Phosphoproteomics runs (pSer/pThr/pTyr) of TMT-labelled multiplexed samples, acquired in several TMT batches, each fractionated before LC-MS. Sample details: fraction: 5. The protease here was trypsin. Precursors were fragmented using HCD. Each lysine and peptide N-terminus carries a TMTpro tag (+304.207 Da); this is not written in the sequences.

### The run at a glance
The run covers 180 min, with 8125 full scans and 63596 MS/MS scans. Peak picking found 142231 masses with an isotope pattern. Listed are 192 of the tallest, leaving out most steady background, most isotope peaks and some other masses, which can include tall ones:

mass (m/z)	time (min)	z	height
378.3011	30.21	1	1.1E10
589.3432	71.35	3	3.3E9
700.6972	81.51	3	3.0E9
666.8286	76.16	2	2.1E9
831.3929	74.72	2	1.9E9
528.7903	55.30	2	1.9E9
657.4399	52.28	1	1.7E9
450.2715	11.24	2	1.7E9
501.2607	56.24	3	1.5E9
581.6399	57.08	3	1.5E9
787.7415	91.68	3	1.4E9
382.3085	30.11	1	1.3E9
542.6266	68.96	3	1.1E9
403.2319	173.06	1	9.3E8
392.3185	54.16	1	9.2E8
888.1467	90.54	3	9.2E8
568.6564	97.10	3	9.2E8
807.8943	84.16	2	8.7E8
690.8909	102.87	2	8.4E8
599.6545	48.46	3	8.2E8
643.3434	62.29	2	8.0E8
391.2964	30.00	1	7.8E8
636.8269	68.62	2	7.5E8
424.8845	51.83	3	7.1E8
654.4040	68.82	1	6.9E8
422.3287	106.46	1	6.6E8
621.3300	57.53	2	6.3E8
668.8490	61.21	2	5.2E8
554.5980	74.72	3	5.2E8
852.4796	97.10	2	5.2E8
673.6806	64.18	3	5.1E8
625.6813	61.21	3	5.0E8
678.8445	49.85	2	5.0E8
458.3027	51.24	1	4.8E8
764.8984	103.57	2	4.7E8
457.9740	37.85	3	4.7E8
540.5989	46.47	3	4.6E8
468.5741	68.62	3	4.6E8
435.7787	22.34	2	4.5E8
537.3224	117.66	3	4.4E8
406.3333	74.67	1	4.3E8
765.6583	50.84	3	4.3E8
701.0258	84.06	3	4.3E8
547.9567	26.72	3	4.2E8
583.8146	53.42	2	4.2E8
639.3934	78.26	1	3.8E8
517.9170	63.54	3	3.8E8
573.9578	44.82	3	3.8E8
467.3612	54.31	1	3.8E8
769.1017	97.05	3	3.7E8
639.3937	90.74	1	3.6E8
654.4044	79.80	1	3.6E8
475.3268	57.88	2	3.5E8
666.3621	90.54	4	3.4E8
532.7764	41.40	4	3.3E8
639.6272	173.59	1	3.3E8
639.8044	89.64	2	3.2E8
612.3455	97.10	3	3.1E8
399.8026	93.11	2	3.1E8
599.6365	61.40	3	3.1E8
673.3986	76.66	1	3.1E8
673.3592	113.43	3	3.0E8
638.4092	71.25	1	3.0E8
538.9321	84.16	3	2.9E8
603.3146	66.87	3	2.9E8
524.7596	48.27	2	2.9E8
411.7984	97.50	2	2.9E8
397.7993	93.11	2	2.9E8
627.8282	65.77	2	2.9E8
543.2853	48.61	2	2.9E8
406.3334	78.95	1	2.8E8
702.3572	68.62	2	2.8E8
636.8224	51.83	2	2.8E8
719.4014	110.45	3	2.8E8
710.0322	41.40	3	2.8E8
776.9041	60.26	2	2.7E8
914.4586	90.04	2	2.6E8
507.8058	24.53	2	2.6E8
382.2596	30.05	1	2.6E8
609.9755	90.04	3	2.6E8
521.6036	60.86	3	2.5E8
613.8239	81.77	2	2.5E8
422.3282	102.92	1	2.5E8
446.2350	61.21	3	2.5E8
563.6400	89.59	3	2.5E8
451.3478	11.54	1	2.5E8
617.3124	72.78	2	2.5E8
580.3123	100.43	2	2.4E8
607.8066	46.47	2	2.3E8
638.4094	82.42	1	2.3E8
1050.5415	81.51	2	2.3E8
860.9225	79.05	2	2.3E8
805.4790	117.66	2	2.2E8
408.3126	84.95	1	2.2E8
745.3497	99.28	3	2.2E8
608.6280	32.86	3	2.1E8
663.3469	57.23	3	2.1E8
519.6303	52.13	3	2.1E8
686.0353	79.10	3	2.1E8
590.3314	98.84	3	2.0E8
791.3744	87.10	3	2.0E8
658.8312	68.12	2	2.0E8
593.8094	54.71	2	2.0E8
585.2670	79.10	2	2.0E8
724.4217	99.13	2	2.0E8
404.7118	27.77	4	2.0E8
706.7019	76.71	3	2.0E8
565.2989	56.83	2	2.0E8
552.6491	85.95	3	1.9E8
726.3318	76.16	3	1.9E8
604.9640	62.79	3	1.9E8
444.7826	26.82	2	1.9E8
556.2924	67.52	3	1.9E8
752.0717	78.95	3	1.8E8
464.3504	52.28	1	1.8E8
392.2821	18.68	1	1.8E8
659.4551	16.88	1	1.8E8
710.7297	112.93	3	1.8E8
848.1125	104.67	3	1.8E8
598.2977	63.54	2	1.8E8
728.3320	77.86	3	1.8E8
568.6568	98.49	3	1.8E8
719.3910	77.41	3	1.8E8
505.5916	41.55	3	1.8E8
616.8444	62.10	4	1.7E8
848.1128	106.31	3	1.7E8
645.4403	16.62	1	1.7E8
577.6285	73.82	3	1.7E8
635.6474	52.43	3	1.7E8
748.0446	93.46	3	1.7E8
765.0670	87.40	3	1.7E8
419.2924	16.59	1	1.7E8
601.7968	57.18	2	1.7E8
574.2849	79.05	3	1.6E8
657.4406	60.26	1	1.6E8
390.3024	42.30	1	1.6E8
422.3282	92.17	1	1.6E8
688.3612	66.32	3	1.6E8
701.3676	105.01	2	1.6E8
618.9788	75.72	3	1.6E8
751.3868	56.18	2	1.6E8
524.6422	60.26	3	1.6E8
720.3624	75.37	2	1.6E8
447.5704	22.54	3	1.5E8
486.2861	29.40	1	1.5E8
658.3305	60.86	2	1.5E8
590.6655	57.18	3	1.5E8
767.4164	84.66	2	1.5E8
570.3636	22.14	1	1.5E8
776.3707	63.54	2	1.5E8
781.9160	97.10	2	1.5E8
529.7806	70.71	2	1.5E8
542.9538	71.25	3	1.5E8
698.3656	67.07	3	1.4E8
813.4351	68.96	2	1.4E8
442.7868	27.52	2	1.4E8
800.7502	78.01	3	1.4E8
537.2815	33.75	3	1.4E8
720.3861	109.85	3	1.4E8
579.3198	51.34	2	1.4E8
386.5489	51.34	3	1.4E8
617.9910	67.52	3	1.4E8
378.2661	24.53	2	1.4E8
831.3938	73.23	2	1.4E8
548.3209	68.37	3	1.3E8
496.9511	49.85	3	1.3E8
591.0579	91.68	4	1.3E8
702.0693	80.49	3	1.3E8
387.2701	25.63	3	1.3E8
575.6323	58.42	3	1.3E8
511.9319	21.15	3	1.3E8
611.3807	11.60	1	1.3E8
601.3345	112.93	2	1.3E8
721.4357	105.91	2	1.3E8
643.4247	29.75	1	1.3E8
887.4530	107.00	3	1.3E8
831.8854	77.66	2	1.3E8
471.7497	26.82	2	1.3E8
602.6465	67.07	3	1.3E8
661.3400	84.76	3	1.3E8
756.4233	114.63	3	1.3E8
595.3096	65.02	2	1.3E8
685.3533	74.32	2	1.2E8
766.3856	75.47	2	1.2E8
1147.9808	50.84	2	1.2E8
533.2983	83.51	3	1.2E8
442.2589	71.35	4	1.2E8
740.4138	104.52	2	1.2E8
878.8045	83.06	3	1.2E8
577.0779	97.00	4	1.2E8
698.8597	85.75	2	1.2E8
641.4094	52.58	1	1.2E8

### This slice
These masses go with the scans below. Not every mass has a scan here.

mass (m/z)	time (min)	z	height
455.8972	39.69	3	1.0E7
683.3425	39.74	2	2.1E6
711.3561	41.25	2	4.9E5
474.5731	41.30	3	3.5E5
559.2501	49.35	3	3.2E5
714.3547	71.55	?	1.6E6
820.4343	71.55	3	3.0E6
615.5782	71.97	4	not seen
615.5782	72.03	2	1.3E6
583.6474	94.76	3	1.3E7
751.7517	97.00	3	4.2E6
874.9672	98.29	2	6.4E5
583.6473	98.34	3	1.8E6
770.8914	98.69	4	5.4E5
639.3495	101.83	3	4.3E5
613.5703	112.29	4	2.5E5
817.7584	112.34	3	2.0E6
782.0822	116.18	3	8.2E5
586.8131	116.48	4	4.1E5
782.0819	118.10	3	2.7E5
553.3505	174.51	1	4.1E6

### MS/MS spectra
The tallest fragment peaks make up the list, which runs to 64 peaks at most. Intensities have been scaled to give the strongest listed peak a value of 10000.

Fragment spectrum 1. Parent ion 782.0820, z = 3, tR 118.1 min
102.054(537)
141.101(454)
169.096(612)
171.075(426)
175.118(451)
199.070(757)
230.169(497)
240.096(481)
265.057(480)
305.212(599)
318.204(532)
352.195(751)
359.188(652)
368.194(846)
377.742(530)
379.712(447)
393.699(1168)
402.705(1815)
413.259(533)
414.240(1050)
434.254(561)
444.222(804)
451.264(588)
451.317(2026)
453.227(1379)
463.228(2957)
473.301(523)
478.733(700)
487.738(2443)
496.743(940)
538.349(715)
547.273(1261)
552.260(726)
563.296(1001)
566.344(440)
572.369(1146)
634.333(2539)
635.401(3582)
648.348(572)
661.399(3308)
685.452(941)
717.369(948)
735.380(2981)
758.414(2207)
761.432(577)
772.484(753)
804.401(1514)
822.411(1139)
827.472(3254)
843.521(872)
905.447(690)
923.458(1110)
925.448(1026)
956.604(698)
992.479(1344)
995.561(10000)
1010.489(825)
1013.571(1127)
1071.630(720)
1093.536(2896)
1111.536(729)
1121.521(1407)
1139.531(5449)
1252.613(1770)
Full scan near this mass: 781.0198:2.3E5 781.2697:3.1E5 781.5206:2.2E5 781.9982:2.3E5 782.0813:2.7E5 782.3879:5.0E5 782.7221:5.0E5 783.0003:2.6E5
Peak annotations:
| m/z | ion |
|---|---|
| 451.317 | y1 |
| 538.349 | y2 |
| 635.401 | y3 |
| 318.204 | y3 2+ |
| 473.301 | b2 |
| 572.369 | b3 |
| 685.452 | b4 |
| 772.484 | b5 |
| 843.521 | b6 |
| 956.604 | b7 |
| 1071.630 | b8 |
| 305.212 | tag ion |
ID: PAVLSALDQSQS[+79.9663]QPSK
Estimated confidence: 0.50
Could also be: PAVLSALDQS[+79.9663]QSQPSK - 0.40
The fragments leave the site open.

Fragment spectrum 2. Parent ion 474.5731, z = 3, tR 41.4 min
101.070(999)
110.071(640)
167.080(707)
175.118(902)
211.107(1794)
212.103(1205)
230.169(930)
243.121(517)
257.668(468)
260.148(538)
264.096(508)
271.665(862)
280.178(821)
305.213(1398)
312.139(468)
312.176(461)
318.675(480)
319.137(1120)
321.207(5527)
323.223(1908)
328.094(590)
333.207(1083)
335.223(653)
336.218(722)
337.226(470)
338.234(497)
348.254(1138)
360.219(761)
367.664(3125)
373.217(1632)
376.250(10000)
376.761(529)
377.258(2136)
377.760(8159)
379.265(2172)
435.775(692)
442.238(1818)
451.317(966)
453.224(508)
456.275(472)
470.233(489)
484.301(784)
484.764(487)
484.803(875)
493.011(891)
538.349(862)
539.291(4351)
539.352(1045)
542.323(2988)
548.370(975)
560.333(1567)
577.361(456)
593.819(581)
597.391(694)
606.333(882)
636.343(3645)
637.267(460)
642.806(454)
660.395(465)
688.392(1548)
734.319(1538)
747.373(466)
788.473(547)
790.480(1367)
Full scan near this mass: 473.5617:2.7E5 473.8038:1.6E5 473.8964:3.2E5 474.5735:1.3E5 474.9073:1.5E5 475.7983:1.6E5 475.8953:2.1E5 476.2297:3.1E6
Peak annotations:
| m/z | ion |
|---|---|
| 175.118 | y1 |
| 373.217 | y3 |
| 637.267 | y5 |
| 319.137 | y5 2+ |
| 734.319 | y6 |
| 367.664 | y6 2+ |
| 376.250 | b1 |
| 560.333 | b3 |
| 688.392 | b4 |
| 442.238 | y4-H3PO4 |
| 539.291 | y5-H3PO4 |
| 636.343 | y6-H3PO4 |
| 318.675 | y6-H3PO4 2+ |
| 542.323 | b3-H2O |
| 348.254 | a1 |
| 660.395 | a4 |
| 101.070 | Imm-Q |
| 305.213 | tag ion |
ID: APSQPPS[+79.9663]PTR
Estimated confidence: 0.98

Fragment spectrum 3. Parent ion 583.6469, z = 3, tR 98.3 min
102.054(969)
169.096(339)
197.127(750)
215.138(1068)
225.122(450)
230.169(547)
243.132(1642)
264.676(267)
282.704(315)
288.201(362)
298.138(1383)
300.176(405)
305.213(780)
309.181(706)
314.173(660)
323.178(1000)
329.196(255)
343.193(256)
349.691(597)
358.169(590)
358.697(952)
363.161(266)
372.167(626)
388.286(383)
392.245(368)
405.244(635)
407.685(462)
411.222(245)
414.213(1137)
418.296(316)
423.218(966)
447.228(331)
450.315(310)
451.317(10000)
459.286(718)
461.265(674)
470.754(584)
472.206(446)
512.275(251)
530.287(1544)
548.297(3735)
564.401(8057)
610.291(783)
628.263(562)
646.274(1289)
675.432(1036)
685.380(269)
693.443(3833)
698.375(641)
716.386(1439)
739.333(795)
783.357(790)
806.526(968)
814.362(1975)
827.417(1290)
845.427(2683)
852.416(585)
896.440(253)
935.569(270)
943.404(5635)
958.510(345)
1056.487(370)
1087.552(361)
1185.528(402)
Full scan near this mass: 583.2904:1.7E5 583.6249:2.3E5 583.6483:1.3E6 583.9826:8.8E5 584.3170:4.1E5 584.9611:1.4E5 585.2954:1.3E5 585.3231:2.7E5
Peak annotations:
| m/z | ion |
|---|---|
| 451.317 | y1 |
| 564.401 | y2 |
| 282.704 | y2 2+ |
| 693.443 | y3 |
| 806.526 | y4 |
| 935.569 | y5 |
| 392.245 | b1 |
| 646.274 | b3 |
| 814.362 | b5 |
| 943.404 | b6 |
| 1056.487 | b7 |
| 1185.528 | b8 |
| 675.432 | y3-H2O |
| 459.286 | y5-H2O 2+ |
| 461.265 | b2-H3PO4 |
| 548.297 | b3-H3PO4 |
| 628.263 | b3-H2O |
| 716.386 | b5-H3PO4 |
| 845.427 | b6-H3PO4 |
| 958.510 | b7-H3PO4 |
| 1087.552 | b8-H3PO4 |
| 169.096 | int PA |
| 215.138 | int EL-CO |
| 225.122 | int EL-H2O |
| 243.132 | int EL |
| 298.138 | int PAE |
| 411.222 | int PAEL |
| 102.054 | Imm-E |
| 305.213 | tag ion |
ID: SS[+79.9663]SPAELELK
Estimated confidence: 0.65
Could also be: SSS[+79.9663]PAELELK - 0.30
The fragments leave the site open.

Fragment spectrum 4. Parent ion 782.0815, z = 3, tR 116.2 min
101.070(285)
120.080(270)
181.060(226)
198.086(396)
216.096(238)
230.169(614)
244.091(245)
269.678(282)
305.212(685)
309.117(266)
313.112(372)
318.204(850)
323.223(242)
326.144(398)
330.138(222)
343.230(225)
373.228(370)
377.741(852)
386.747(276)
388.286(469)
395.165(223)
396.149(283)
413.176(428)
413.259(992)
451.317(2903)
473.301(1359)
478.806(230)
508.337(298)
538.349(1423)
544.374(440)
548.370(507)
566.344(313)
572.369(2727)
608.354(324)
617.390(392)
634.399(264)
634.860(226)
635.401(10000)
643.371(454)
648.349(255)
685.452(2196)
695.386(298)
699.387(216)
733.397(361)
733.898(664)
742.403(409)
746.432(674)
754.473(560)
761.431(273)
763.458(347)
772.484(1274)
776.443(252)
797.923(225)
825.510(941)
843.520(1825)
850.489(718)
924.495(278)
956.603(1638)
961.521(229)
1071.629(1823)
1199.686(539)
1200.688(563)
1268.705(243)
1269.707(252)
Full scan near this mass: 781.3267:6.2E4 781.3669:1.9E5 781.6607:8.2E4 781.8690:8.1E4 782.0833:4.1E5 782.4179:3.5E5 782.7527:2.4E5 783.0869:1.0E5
Peak annotations:
| m/z | ion |
|---|---|
| 451.317 | y1 |
| 538.349 | y2 |
| 269.678 | y2 2+ |
| 635.401 | y3 |
| 318.204 | y3 2+ |
| 763.458 | y4 |
| 850.489 | y5 |
| 473.301 | b2 |
| 572.369 | b3 |
| 685.452 | b4 |
| 772.484 | b5 |
| 843.520 | b6 |
| 956.603 | b7 |
| 1071.629 | b8 |
| 1199.686 | b9 |
| 617.390 | y3-H2O |
| 746.432 | y4-NH3 |
| 373.228 | y4-H2O 2+ |
| 961.521 | y6-NH3 |
| 754.473 | b5-H2O |
| 825.510 | b6-H2O |
| 1268.705 | b10-H3PO4 |
| 544.374 | a3 |
| 198.086 | int QS-H2O |
| 216.096 | int QS |
| 244.091 | int DQ |
| 101.070 | Imm-Q |
| 305.212 | tag ion |
| 1200.688 | b9 13C |
| 1269.707 | b10-H3PO4 13C |
ID: PAVLSALDQS[+79.9663]QSQPSK
Estimated confidence: 0.99

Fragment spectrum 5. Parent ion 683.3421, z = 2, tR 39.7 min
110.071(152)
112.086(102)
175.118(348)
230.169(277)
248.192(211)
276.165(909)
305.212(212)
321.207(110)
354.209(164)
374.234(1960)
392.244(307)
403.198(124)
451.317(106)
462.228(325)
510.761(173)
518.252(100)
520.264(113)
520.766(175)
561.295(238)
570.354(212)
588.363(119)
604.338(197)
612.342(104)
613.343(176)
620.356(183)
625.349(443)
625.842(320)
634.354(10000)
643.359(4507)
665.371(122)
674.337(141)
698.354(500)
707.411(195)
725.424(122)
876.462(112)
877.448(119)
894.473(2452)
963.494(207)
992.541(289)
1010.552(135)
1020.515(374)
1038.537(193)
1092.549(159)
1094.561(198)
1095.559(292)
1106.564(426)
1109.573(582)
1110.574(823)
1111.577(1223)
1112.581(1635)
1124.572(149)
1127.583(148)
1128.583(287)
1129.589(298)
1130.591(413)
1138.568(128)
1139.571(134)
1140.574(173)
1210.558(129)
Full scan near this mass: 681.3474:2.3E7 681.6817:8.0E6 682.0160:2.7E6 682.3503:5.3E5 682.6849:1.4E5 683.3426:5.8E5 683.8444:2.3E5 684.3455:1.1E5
Peak annotations:
| m/z | ion |
|---|---|
| 175.118 | y1 |
| 276.165 | y2 |
| 462.228 | y4 |
| 561.295 | y5 |
| 698.354 | y6 |
| 894.473 | y8 |
| 403.198 | b4 2+ |
| 876.462 | y8-H2O |
| 877.448 | y8-NH3 |
| 570.354 | b3-H3PO4 |
| 707.411 | b4-H3PO4 |
| 354.209 | b4-H3PO4 2+ |
| 992.541 | b7-H3PO4 |
| 634.354 | p-H3PO4 2+ |
| 674.337 | p-H2O 2+ |
| 110.071 | Imm-H |
| 112.086 | Imm-R-NH3 |
| 305.212 | tag ion |
ID: S[+79.9663]PVHVGETR
Estimated confidence: 0.99

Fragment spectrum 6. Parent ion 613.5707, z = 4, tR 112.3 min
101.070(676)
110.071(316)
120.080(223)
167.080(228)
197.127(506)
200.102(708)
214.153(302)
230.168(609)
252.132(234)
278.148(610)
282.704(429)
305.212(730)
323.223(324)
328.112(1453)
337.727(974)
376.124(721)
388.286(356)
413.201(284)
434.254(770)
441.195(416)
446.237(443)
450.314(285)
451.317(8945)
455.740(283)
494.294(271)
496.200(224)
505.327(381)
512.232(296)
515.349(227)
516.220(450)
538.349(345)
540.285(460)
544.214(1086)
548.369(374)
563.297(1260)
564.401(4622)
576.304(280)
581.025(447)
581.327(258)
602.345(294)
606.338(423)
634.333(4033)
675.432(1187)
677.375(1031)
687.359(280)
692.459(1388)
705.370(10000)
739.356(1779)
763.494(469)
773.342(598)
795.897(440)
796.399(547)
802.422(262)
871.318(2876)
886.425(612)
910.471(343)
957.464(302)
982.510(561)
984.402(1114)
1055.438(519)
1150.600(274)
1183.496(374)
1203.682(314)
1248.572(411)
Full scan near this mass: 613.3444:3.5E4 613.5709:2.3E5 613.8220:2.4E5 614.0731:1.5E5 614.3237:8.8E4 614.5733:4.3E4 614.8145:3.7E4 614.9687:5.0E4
Peak annotations:
| m/z | ion |
|---|---|
| 451.317 | y1 |
| 564.401 | y2 |
| 282.704 | y2 2+ |
| 692.459 | y3 |
| 763.494 | y4 |
| 1203.682 | y8 |
| 602.345 | y8 2+ |
| 434.254 | b1 |
| 563.297 | b2 |
| 634.333 | b3 |
| 705.370 | b4 |
| 802.422 | b5 |
| 1248.572 | b9 |
| 675.432 | y3-NH3 |
| 687.359 | b4-H2O |
| 982.510 | b7-H3PO4 |
| 1150.600 | b9-H3PO4 |
| 606.338 | a3 |
| 677.375 | a4 |
| 200.102 | int AQ |
| 328.112 | int PDD |
| 376.124 | int PPT[+79.9663] |
| 441.195 | int PDDL |
| 496.200 | int PAPDD |
| 512.232 | int PDDLA |
| 544.214 | int PPT[+79.9663]PA |
| 101.070 | Imm-Q |
| 305.212 | tag ion |
ID: EEAAPPT[+79.9663]PAPDDLAQLK
Estimated confidence: 0.99

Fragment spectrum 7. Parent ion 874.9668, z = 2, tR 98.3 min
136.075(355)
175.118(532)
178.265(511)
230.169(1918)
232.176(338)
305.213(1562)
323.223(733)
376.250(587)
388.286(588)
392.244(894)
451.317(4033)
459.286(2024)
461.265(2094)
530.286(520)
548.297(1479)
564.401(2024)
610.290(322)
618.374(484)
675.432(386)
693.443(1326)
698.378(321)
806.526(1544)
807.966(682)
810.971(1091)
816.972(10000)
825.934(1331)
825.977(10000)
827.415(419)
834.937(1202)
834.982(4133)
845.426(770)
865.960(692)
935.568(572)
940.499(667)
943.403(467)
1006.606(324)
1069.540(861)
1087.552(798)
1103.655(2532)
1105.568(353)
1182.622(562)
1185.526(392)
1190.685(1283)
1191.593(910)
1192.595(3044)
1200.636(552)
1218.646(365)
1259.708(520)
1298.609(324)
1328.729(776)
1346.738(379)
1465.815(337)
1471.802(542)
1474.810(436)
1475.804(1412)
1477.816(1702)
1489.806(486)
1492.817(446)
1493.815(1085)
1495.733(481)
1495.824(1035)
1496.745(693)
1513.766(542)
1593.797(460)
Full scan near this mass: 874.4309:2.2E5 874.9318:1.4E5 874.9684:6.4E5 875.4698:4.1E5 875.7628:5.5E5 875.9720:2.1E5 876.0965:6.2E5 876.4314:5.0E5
Peak annotations:
| m/z | ion |
|---|---|
| 451.317 | y1 |
| 564.401 | y2 |
| 693.443 | y3 |
| 806.526 | y4 |
| 935.568 | y5 |
| 1006.606 | y6 |
| 1103.655 | y7 |
| 1190.685 | y8 |
| 392.244 | b1 |
| 943.403 | b6 |
| 1185.526 | b8 |
| 1298.609 | b9 |
| 675.432 | y3-H2O |
| 459.286 | y5-H2O 2+ |
| 1259.708 | y9-H3PO4 |
| 461.265 | b2-H3PO4 |
| 548.297 | b3-H3PO4 |
| 845.426 | b6-H3PO4 |
| 1087.552 | b8-H3PO4 |
| 1200.636 | b9-H3PO4 |
| 825.977 | p-H3PO4 2+ |
| 865.960 | p-H2O 2+ |
| 305.213 | tag ion |
ID: SS[+79.9663]SPAELELK
Estimated confidence: 0.80
Could also be: SSS[+79.9663]PAELELK - 0.15
The fragments leave the site open.

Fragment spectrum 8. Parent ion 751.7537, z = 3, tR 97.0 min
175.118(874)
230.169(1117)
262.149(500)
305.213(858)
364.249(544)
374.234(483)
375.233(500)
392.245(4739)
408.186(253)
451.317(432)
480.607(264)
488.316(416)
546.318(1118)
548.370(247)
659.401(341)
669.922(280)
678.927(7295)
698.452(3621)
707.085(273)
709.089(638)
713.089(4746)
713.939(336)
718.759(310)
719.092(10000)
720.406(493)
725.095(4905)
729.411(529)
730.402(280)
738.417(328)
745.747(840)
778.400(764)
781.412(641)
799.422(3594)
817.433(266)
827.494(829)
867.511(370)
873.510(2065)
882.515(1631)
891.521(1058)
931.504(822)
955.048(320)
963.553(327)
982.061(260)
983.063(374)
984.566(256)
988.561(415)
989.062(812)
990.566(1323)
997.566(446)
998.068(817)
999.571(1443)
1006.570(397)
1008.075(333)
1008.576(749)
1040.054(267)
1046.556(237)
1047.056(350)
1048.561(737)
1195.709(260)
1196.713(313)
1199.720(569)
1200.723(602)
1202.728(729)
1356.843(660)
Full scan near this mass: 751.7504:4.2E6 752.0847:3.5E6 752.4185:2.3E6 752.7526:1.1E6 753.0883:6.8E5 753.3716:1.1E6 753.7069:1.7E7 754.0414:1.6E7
Peak annotations:
| m/z | ion |
|---|---|
| 175.118 | y1 |
| 262.149 | y2 |
| 375.233 | y3 |
| 488.316 | y4 |
| 698.452 | y6 |
| 827.494 | y7 |
| 1356.843 | y9 |
| 678.927 | y9 2+ |
| 931.504 | y14 2+ |
| 392.245 | b1 |
| 546.318 | b3 |
| 730.402 | b5 |
| 778.400 | b9 2+ |
| 669.922 | y9-H2O 2+ |
| 882.515 | y14-H3PO4 2+ |
| 799.422 | b6-H3PO4 |
| 729.411 | b9-H3PO4 2+ |
| 364.249 | a1 |
| 719.092 | p-H3PO4 3+ |
| 745.747 | p-H2O 3+ |
| 659.401 | int PKE |
| 305.213 | tag ion |
ID: SPGPSS[+79.9663]PKEPLLLSR
Estimated confidence: 0.98

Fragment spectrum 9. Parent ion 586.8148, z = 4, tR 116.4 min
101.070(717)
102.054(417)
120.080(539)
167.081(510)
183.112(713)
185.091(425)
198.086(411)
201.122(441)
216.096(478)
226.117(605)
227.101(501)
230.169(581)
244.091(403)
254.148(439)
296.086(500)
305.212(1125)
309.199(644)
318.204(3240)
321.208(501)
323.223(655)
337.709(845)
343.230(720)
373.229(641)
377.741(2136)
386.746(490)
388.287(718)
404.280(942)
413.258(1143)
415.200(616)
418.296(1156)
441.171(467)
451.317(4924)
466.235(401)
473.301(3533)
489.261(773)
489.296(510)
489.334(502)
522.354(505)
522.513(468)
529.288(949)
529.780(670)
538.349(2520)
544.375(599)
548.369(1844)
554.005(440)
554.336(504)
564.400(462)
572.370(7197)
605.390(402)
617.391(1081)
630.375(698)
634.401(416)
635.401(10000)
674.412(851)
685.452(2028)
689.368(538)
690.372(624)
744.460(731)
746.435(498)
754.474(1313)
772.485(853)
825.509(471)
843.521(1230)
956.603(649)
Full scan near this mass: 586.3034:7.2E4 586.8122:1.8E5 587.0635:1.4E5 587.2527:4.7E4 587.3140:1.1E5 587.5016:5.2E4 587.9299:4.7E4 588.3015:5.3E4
Same neutral mass as scan 4, at another charge and at about the same time. The peaks in common include that scan's b4, b5, b6, b7, y1, y2, y3 and y3 2+.
Peak annotations:
| m/z | ion |
|---|---|
| 451.317 | y1 |
| 538.349 | y2 |
| 635.401 | y3 |
| 318.204 | y3 2+ |
| 473.301 | b2 |
| 572.370 | b3 |
| 685.452 | b4 |
| 772.485 | b5 |
| 843.521 | b6 |
| 956.603 | b7 |
| 617.391 | y3-H2O |
| 309.199 | y3-H2O 2+ |
| 746.435 | y4-NH3 |
| 373.229 | y4-H2O 2+ |
| 754.474 | b5-H2O |
| 825.509 | b6-H2O |
| 544.375 | a3 |
| 167.081 | int PS-H2O |
| 183.112 | int LS-H2O |
| 185.091 | int PS |
| 198.086 | int QS-H2O |
| 201.122 | int LS |
| 216.096 | int QS |
| 226.117 | int QP |
| 244.091 | int DQ |
| 101.070 | Imm-Q |
| 305.212 | tag ion |
ID: PAVLSALDQS[+79.9663]QSQPSK
Estimated confidence: 0.50
Could also be: PAVLSALDQSQS[+79.9663]QPSK - 0.45
The fragments leave the site open.

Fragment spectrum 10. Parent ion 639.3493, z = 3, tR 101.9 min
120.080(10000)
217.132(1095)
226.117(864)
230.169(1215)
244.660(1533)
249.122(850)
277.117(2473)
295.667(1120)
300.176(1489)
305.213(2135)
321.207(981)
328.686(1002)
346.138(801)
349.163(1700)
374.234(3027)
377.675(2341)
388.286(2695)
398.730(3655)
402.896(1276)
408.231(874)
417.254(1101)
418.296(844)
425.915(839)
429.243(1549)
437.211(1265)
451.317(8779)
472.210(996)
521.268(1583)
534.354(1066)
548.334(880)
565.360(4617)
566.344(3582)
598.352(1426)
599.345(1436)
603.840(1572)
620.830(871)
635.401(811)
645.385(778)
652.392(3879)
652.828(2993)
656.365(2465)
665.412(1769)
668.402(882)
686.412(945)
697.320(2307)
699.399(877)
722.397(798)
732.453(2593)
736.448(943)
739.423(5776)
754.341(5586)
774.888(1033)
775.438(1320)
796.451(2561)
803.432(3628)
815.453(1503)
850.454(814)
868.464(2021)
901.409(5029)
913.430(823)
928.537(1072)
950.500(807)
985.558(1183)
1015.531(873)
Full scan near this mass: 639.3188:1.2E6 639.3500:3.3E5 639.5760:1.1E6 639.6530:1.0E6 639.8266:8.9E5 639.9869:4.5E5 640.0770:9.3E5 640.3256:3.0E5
Peak annotations:
| m/z | ion |
|---|---|
| 451.317 | y1 |
| 566.344 | y2 |
| 665.412 | y3 |
| 736.448 | y4 |
| 417.254 | y5 2+ |
| 418.296 | b1 |
| 913.430 | b5 |
| 548.334 | y2-H2O |
| 686.412 | b4-H3PO4 |
| 815.453 | b5-H3PO4 |
| 928.537 | b6-H3PO4 |
| 985.558 | b7-H3PO4 |
| 305.213 | tag ion |
ID: IAS[+79.9663]QELGPAVDK
Estimated confidence: 0.95

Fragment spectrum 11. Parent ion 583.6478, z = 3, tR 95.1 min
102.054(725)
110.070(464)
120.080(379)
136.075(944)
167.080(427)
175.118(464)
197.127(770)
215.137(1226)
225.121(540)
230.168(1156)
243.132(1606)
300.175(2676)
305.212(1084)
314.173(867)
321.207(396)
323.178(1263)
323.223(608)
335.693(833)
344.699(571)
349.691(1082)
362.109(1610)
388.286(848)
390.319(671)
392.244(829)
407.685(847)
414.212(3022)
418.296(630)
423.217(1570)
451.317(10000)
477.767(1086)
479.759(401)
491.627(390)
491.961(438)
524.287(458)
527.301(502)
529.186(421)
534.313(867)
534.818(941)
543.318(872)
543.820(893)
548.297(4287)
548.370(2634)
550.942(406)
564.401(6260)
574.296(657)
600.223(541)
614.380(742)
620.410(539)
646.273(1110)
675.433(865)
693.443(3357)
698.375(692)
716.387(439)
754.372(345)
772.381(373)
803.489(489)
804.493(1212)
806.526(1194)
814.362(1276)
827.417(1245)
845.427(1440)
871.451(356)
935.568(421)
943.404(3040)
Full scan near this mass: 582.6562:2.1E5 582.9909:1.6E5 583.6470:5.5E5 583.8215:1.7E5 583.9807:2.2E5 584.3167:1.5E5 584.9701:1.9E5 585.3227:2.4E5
Peak annotations:
| m/z | ion |
|---|---|
| 451.317 | y1 |
| 564.401 | y2 |
| 693.443 | y3 |
| 806.526 | y4 |
| 935.568 | y5 |
| 392.244 | b1 |
| 646.273 | b3 |
| 814.362 | b5 |
| 943.404 | b6 |
| 675.433 | y3-H2O |
| 543.820 | y7-NH3 2+ |
| 548.297 | b3-H3PO4 |
| 716.387 | b5-H3PO4 |
| 845.427 | b6-H3PO4 |
| 215.137 | int EL-CO |
| 225.121 | int EL-H2O |
| 243.132 | int EL |
| 102.054 | Imm-E |
| 305.212 | tag ion |
ID: SSS[+79.9663]PAELELK
Estimated confidence: 0.70
Could also be: SS[+79.9663]SPAELELK - 0.30
The fragments leave the site open.

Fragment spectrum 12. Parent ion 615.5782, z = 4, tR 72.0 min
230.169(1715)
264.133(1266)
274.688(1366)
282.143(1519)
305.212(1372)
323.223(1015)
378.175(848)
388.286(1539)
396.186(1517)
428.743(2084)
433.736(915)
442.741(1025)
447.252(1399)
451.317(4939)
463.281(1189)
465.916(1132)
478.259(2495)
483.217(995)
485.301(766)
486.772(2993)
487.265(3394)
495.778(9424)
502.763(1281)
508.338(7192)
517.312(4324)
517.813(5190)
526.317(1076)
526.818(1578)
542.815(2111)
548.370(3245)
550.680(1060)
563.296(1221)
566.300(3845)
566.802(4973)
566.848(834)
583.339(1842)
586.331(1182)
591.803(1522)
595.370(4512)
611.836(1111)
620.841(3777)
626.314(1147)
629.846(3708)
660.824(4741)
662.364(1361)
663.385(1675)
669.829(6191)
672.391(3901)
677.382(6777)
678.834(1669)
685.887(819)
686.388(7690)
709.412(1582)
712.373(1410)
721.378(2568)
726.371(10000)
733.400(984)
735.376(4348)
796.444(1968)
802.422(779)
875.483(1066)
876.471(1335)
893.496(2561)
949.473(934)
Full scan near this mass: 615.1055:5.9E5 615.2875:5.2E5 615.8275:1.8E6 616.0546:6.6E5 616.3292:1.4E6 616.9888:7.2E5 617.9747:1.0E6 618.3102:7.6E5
Peak annotations:
| m/z | ion |
|---|---|
| 451.317 | y1 |
| 508.338 | y2 |
| 595.370 | y3 |
| 709.412 | y4 |
| 796.444 | y5 |
| 893.496 | y6 |
| 447.252 | y6 2+ |
| 495.778 | y7 2+ |
| 591.803 | b4 2+ |
| 678.834 | b6 2+ |
| 735.376 | b7 2+ |
| 875.483 | y6-H2O |
| 876.471 | y6-NH3 |
| 486.772 | y7-H2O 2+ |
| 487.265 | y7-NH3 2+ |
| 485.301 | b3-H3PO4 2+ |
| 542.815 | b4-H3PO4 2+ |
| 586.331 | b5-H3PO4 2+ |
| 626.314 | b5-H2O 2+ |
| 629.846 | b6-H3PO4 2+ |
| 669.829 | b6-H2O 2+ |
| 686.388 | b7-H3PO4 2+ |
| 726.371 | b7-H2O 2+ |
| 264.133 | int PPS-H2O |
| 282.143 | int PPS |
| 396.186 | int PPSN |
| 483.217 | int PPSNS |
| 305.212 | tag ion |
ID: KYS[+79.9663]DSSLPPSNSGK
Estimated confidence: 0.99

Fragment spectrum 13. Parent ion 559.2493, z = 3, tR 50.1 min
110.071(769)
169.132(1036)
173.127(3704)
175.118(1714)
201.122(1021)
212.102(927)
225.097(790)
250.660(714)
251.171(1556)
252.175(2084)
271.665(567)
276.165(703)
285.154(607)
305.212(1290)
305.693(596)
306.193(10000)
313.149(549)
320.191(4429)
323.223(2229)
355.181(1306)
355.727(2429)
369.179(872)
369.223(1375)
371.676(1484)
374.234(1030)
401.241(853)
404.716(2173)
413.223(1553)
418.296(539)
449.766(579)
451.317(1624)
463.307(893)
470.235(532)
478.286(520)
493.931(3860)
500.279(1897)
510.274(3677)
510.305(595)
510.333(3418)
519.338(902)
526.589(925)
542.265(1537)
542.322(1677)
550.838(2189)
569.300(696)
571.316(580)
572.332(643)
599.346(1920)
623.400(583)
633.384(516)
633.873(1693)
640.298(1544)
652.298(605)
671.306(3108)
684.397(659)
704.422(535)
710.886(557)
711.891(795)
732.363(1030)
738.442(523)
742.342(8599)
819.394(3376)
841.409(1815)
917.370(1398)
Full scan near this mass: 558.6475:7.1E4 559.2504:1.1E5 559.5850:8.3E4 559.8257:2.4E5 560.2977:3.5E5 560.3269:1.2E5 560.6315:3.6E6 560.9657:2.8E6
Peak annotations:
| m/z | ion |
|---|---|
| 175.118 | y1 |
| 276.165 | y2 |
| 413.223 | y3 |
| 542.265 | y4 |
| 671.306 | y5 |
| 742.342 | y6 |
| 371.676 | y6 2+ |
| 841.409 | y7 |
| 640.298 | b3-H3PO4 |
| 526.589 | p-H3PO4 3+ |
| 110.071 | Imm-H |
| 305.212 | tag ion |
ID: S[+79.9663]VS[+79.9663]PVAEEHTR
Estimated confidence: 0.95

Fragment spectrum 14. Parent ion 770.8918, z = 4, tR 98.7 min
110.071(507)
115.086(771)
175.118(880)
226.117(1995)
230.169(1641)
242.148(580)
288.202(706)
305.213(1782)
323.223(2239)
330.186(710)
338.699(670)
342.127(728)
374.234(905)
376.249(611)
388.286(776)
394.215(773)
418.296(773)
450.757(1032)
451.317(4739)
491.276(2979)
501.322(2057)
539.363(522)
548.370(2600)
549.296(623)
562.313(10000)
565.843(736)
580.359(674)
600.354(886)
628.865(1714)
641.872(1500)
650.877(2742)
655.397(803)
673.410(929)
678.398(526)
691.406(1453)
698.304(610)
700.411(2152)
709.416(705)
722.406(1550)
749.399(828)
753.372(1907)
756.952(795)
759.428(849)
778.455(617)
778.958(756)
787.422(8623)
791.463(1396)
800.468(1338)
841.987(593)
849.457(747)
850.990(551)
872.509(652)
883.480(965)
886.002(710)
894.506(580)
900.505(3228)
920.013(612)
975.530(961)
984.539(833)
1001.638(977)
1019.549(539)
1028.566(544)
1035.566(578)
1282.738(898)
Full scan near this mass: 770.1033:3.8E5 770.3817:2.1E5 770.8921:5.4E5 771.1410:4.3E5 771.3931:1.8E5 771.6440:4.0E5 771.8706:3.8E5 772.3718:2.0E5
Peak annotations:
| m/z | ion |
|---|---|
| 451.317 | y1 |
| 548.370 | y2 |
| 1001.638 | y6 |
| 501.322 | y6 2+ |
| 565.843 | y7 2+ |
| 749.399 | y10 2+ |
| 849.457 | y12 2+ |
| 376.249 | b1 |
| 491.276 | b2 |
| 562.313 | b3 |
| 787.422 | b5 |
| 900.505 | b6 |
| 1028.566 | b7 |
| 600.354 | y8-H3PO4 2+ |
| 650.877 | y9-H3PO4 2+ |
| 700.411 | y10-H3PO4 2+ |
| 756.952 | y11-H3PO4 2+ |
| 800.468 | y12-H3PO4 2+ |
| 850.990 | y13-H3PO4 2+ |
| 894.506 | y14-H3PO4 2+ |
| 883.480 | b6-NH3 |
| 759.428 | a5 |
| 872.509 | a6 |
| 226.117 | int PQ |
| 242.148 | int QI |
| 305.213 | tag ion |
ID: ADAPQIQS[+79.9663]STSLVTS[+79.9663]EPVTRPK
Estimated confidence: 0.90

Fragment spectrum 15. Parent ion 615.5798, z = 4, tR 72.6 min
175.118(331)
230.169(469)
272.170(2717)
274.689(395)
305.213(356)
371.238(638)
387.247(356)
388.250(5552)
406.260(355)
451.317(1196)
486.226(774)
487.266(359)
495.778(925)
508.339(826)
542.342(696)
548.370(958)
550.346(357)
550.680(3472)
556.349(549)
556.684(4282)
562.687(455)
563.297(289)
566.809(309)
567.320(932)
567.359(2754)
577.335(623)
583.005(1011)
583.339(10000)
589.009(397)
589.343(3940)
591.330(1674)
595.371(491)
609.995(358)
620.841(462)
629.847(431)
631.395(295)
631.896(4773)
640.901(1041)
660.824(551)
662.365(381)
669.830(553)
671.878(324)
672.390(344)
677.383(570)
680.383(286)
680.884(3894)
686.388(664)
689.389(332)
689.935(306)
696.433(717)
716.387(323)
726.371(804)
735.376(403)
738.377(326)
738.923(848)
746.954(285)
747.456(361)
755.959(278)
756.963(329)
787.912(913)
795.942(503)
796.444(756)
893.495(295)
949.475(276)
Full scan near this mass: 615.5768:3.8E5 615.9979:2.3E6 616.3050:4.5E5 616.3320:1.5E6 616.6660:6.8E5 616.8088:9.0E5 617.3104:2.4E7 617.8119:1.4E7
Peak annotations:
| m/z | ion |
|---|---|
| 451.317 | y1 |
| 508.339 | y2 |
| 595.371 | y3 |
| 796.444 | y5 |
| 893.495 | y6 |
| 495.778 | y7 2+ |
| 735.376 | b7 2+ |
| 487.266 | y7-NH3 2+ |
| 629.847 | b6-H3PO4 2+ |
| 669.830 | b6-H2O 2+ |
| 686.388 | b7-H3PO4 2+ |
| 726.371 | b7-H2O 2+ |
| 305.213 | tag ion |
ID: KYSDS[+79.9663]SLPPSNSGK
Estimated confidence: 0.30
Could also be: KYSDSS[+79.9663]LPPSNSGK - 0.15; KYS[+79.9663]DSSLPPSNSGK - 0.15
The fragments leave the site open.

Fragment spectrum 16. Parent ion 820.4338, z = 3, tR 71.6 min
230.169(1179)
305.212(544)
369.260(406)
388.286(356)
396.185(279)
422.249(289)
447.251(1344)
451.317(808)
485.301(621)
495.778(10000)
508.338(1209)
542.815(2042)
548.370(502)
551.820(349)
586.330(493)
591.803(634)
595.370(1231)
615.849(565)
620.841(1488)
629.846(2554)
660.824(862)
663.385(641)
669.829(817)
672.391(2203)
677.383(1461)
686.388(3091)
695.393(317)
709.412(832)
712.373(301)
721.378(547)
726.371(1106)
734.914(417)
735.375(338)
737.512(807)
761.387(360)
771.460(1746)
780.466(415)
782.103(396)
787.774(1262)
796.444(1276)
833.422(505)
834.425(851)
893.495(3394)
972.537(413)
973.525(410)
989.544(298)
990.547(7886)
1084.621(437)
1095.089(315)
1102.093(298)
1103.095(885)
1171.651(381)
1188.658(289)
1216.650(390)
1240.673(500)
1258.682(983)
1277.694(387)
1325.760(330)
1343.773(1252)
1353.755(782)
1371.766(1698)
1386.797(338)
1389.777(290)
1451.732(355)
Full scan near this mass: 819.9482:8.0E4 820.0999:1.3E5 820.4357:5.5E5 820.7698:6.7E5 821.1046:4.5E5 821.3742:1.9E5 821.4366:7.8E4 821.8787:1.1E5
Same neutral mass as scan 12, at another charge and at about the same time. Shared peaks include that scan's y1, y2, y3, y4, y5, y6, y6 2+ and y7 2+.
Peak annotations:
| m/z | ion |
|---|---|
| 451.317 | y1 |
| 508.338 | y2 |
| 595.370 | y3 |
| 709.412 | y4 |
| 796.444 | y5 |
| 893.495 | y6 |
| 447.251 | y6 2+ |
| 990.547 | y7 |
| 495.778 | y7 2+ |
| 1277.694 | y10 |
| 737.512 | b1 |
| 369.260 | b1 2+ |
| 591.803 | b4 2+ |
| 735.375 | b7 2+ |
| 972.537 | y7-H2O |
| 973.525 | y7-NH3 |
| 485.301 | b3-H3PO4 2+ |
| 1084.621 | b4-H3PO4 |
| 542.815 | b4-H3PO4 2+ |
| 1171.651 | b5-H3PO4 |
| 586.330 | b5-H3PO4 2+ |
| 1258.682 | b6-H3PO4 |
| 629.846 | b6-H3PO4 2+ |
| 669.829 | b6-H2O 2+ |
| 1371.766 | b7-H3PO4 |
| 1451.732 | b7-H2O |
| 686.388 | b7-H3PO4 2+ |
| 726.371 | b7-H2O 2+ |
| 734.914 | b8-H3PO4 2+ |
| 787.774 | p-H3PO4 3+ |
| 396.185 | int PPSN |
| 305.212 | tag ion |
ID: KYS[+79.9663]DSSLPPSNSGK
Estimated confidence: 0.99

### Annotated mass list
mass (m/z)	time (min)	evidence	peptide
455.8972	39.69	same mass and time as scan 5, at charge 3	S[+79.9663]PVHVGETR
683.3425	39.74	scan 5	S[+79.9663]PVHVGETR
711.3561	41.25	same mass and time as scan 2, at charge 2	APSQPPS[+79.9663]PTR
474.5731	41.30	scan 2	APSQPPS[+79.9663]PTR
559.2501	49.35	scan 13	S[+79.9663]VS[+79.9663]PVAEEHTR
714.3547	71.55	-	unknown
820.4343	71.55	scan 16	KYS[+79.9663]DSSLPPSNSGK
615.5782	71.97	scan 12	KYS[+79.9663]DSSLPPSNSGK
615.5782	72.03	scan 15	KYSDS[+79.9663]SLPPSNSGK (only a guess)
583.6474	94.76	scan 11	SSS[+79.9663]PAELELK (site uncertain)
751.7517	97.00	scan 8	SPGPSS[+79.9663]PKEPLLLSR
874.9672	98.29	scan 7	SS[+79.9663]SPAELELK (site uncertain)
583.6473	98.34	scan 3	SS[+79.9663]SPAELELK (site uncertain)
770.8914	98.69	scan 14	ADAPQIQS[+79.9663]STSLVTS[+79.9663]EPVTRPK
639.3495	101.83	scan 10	IAS[+79.9663]QELGPAVDK
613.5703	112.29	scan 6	EEAAPPT[+79.9663]PAPDDLAQLK
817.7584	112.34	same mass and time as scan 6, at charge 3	EEAAPPT[+79.9663]PAPDDLAQLK
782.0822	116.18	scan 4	PAVLSALDQS[+79.9663]QSQPSK
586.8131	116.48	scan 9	PAVLSALDQS[+79.9663]QSQPSK (site uncertain)
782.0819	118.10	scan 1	PAVLSALDQSQS[+79.9663]QPSK (site uncertain)
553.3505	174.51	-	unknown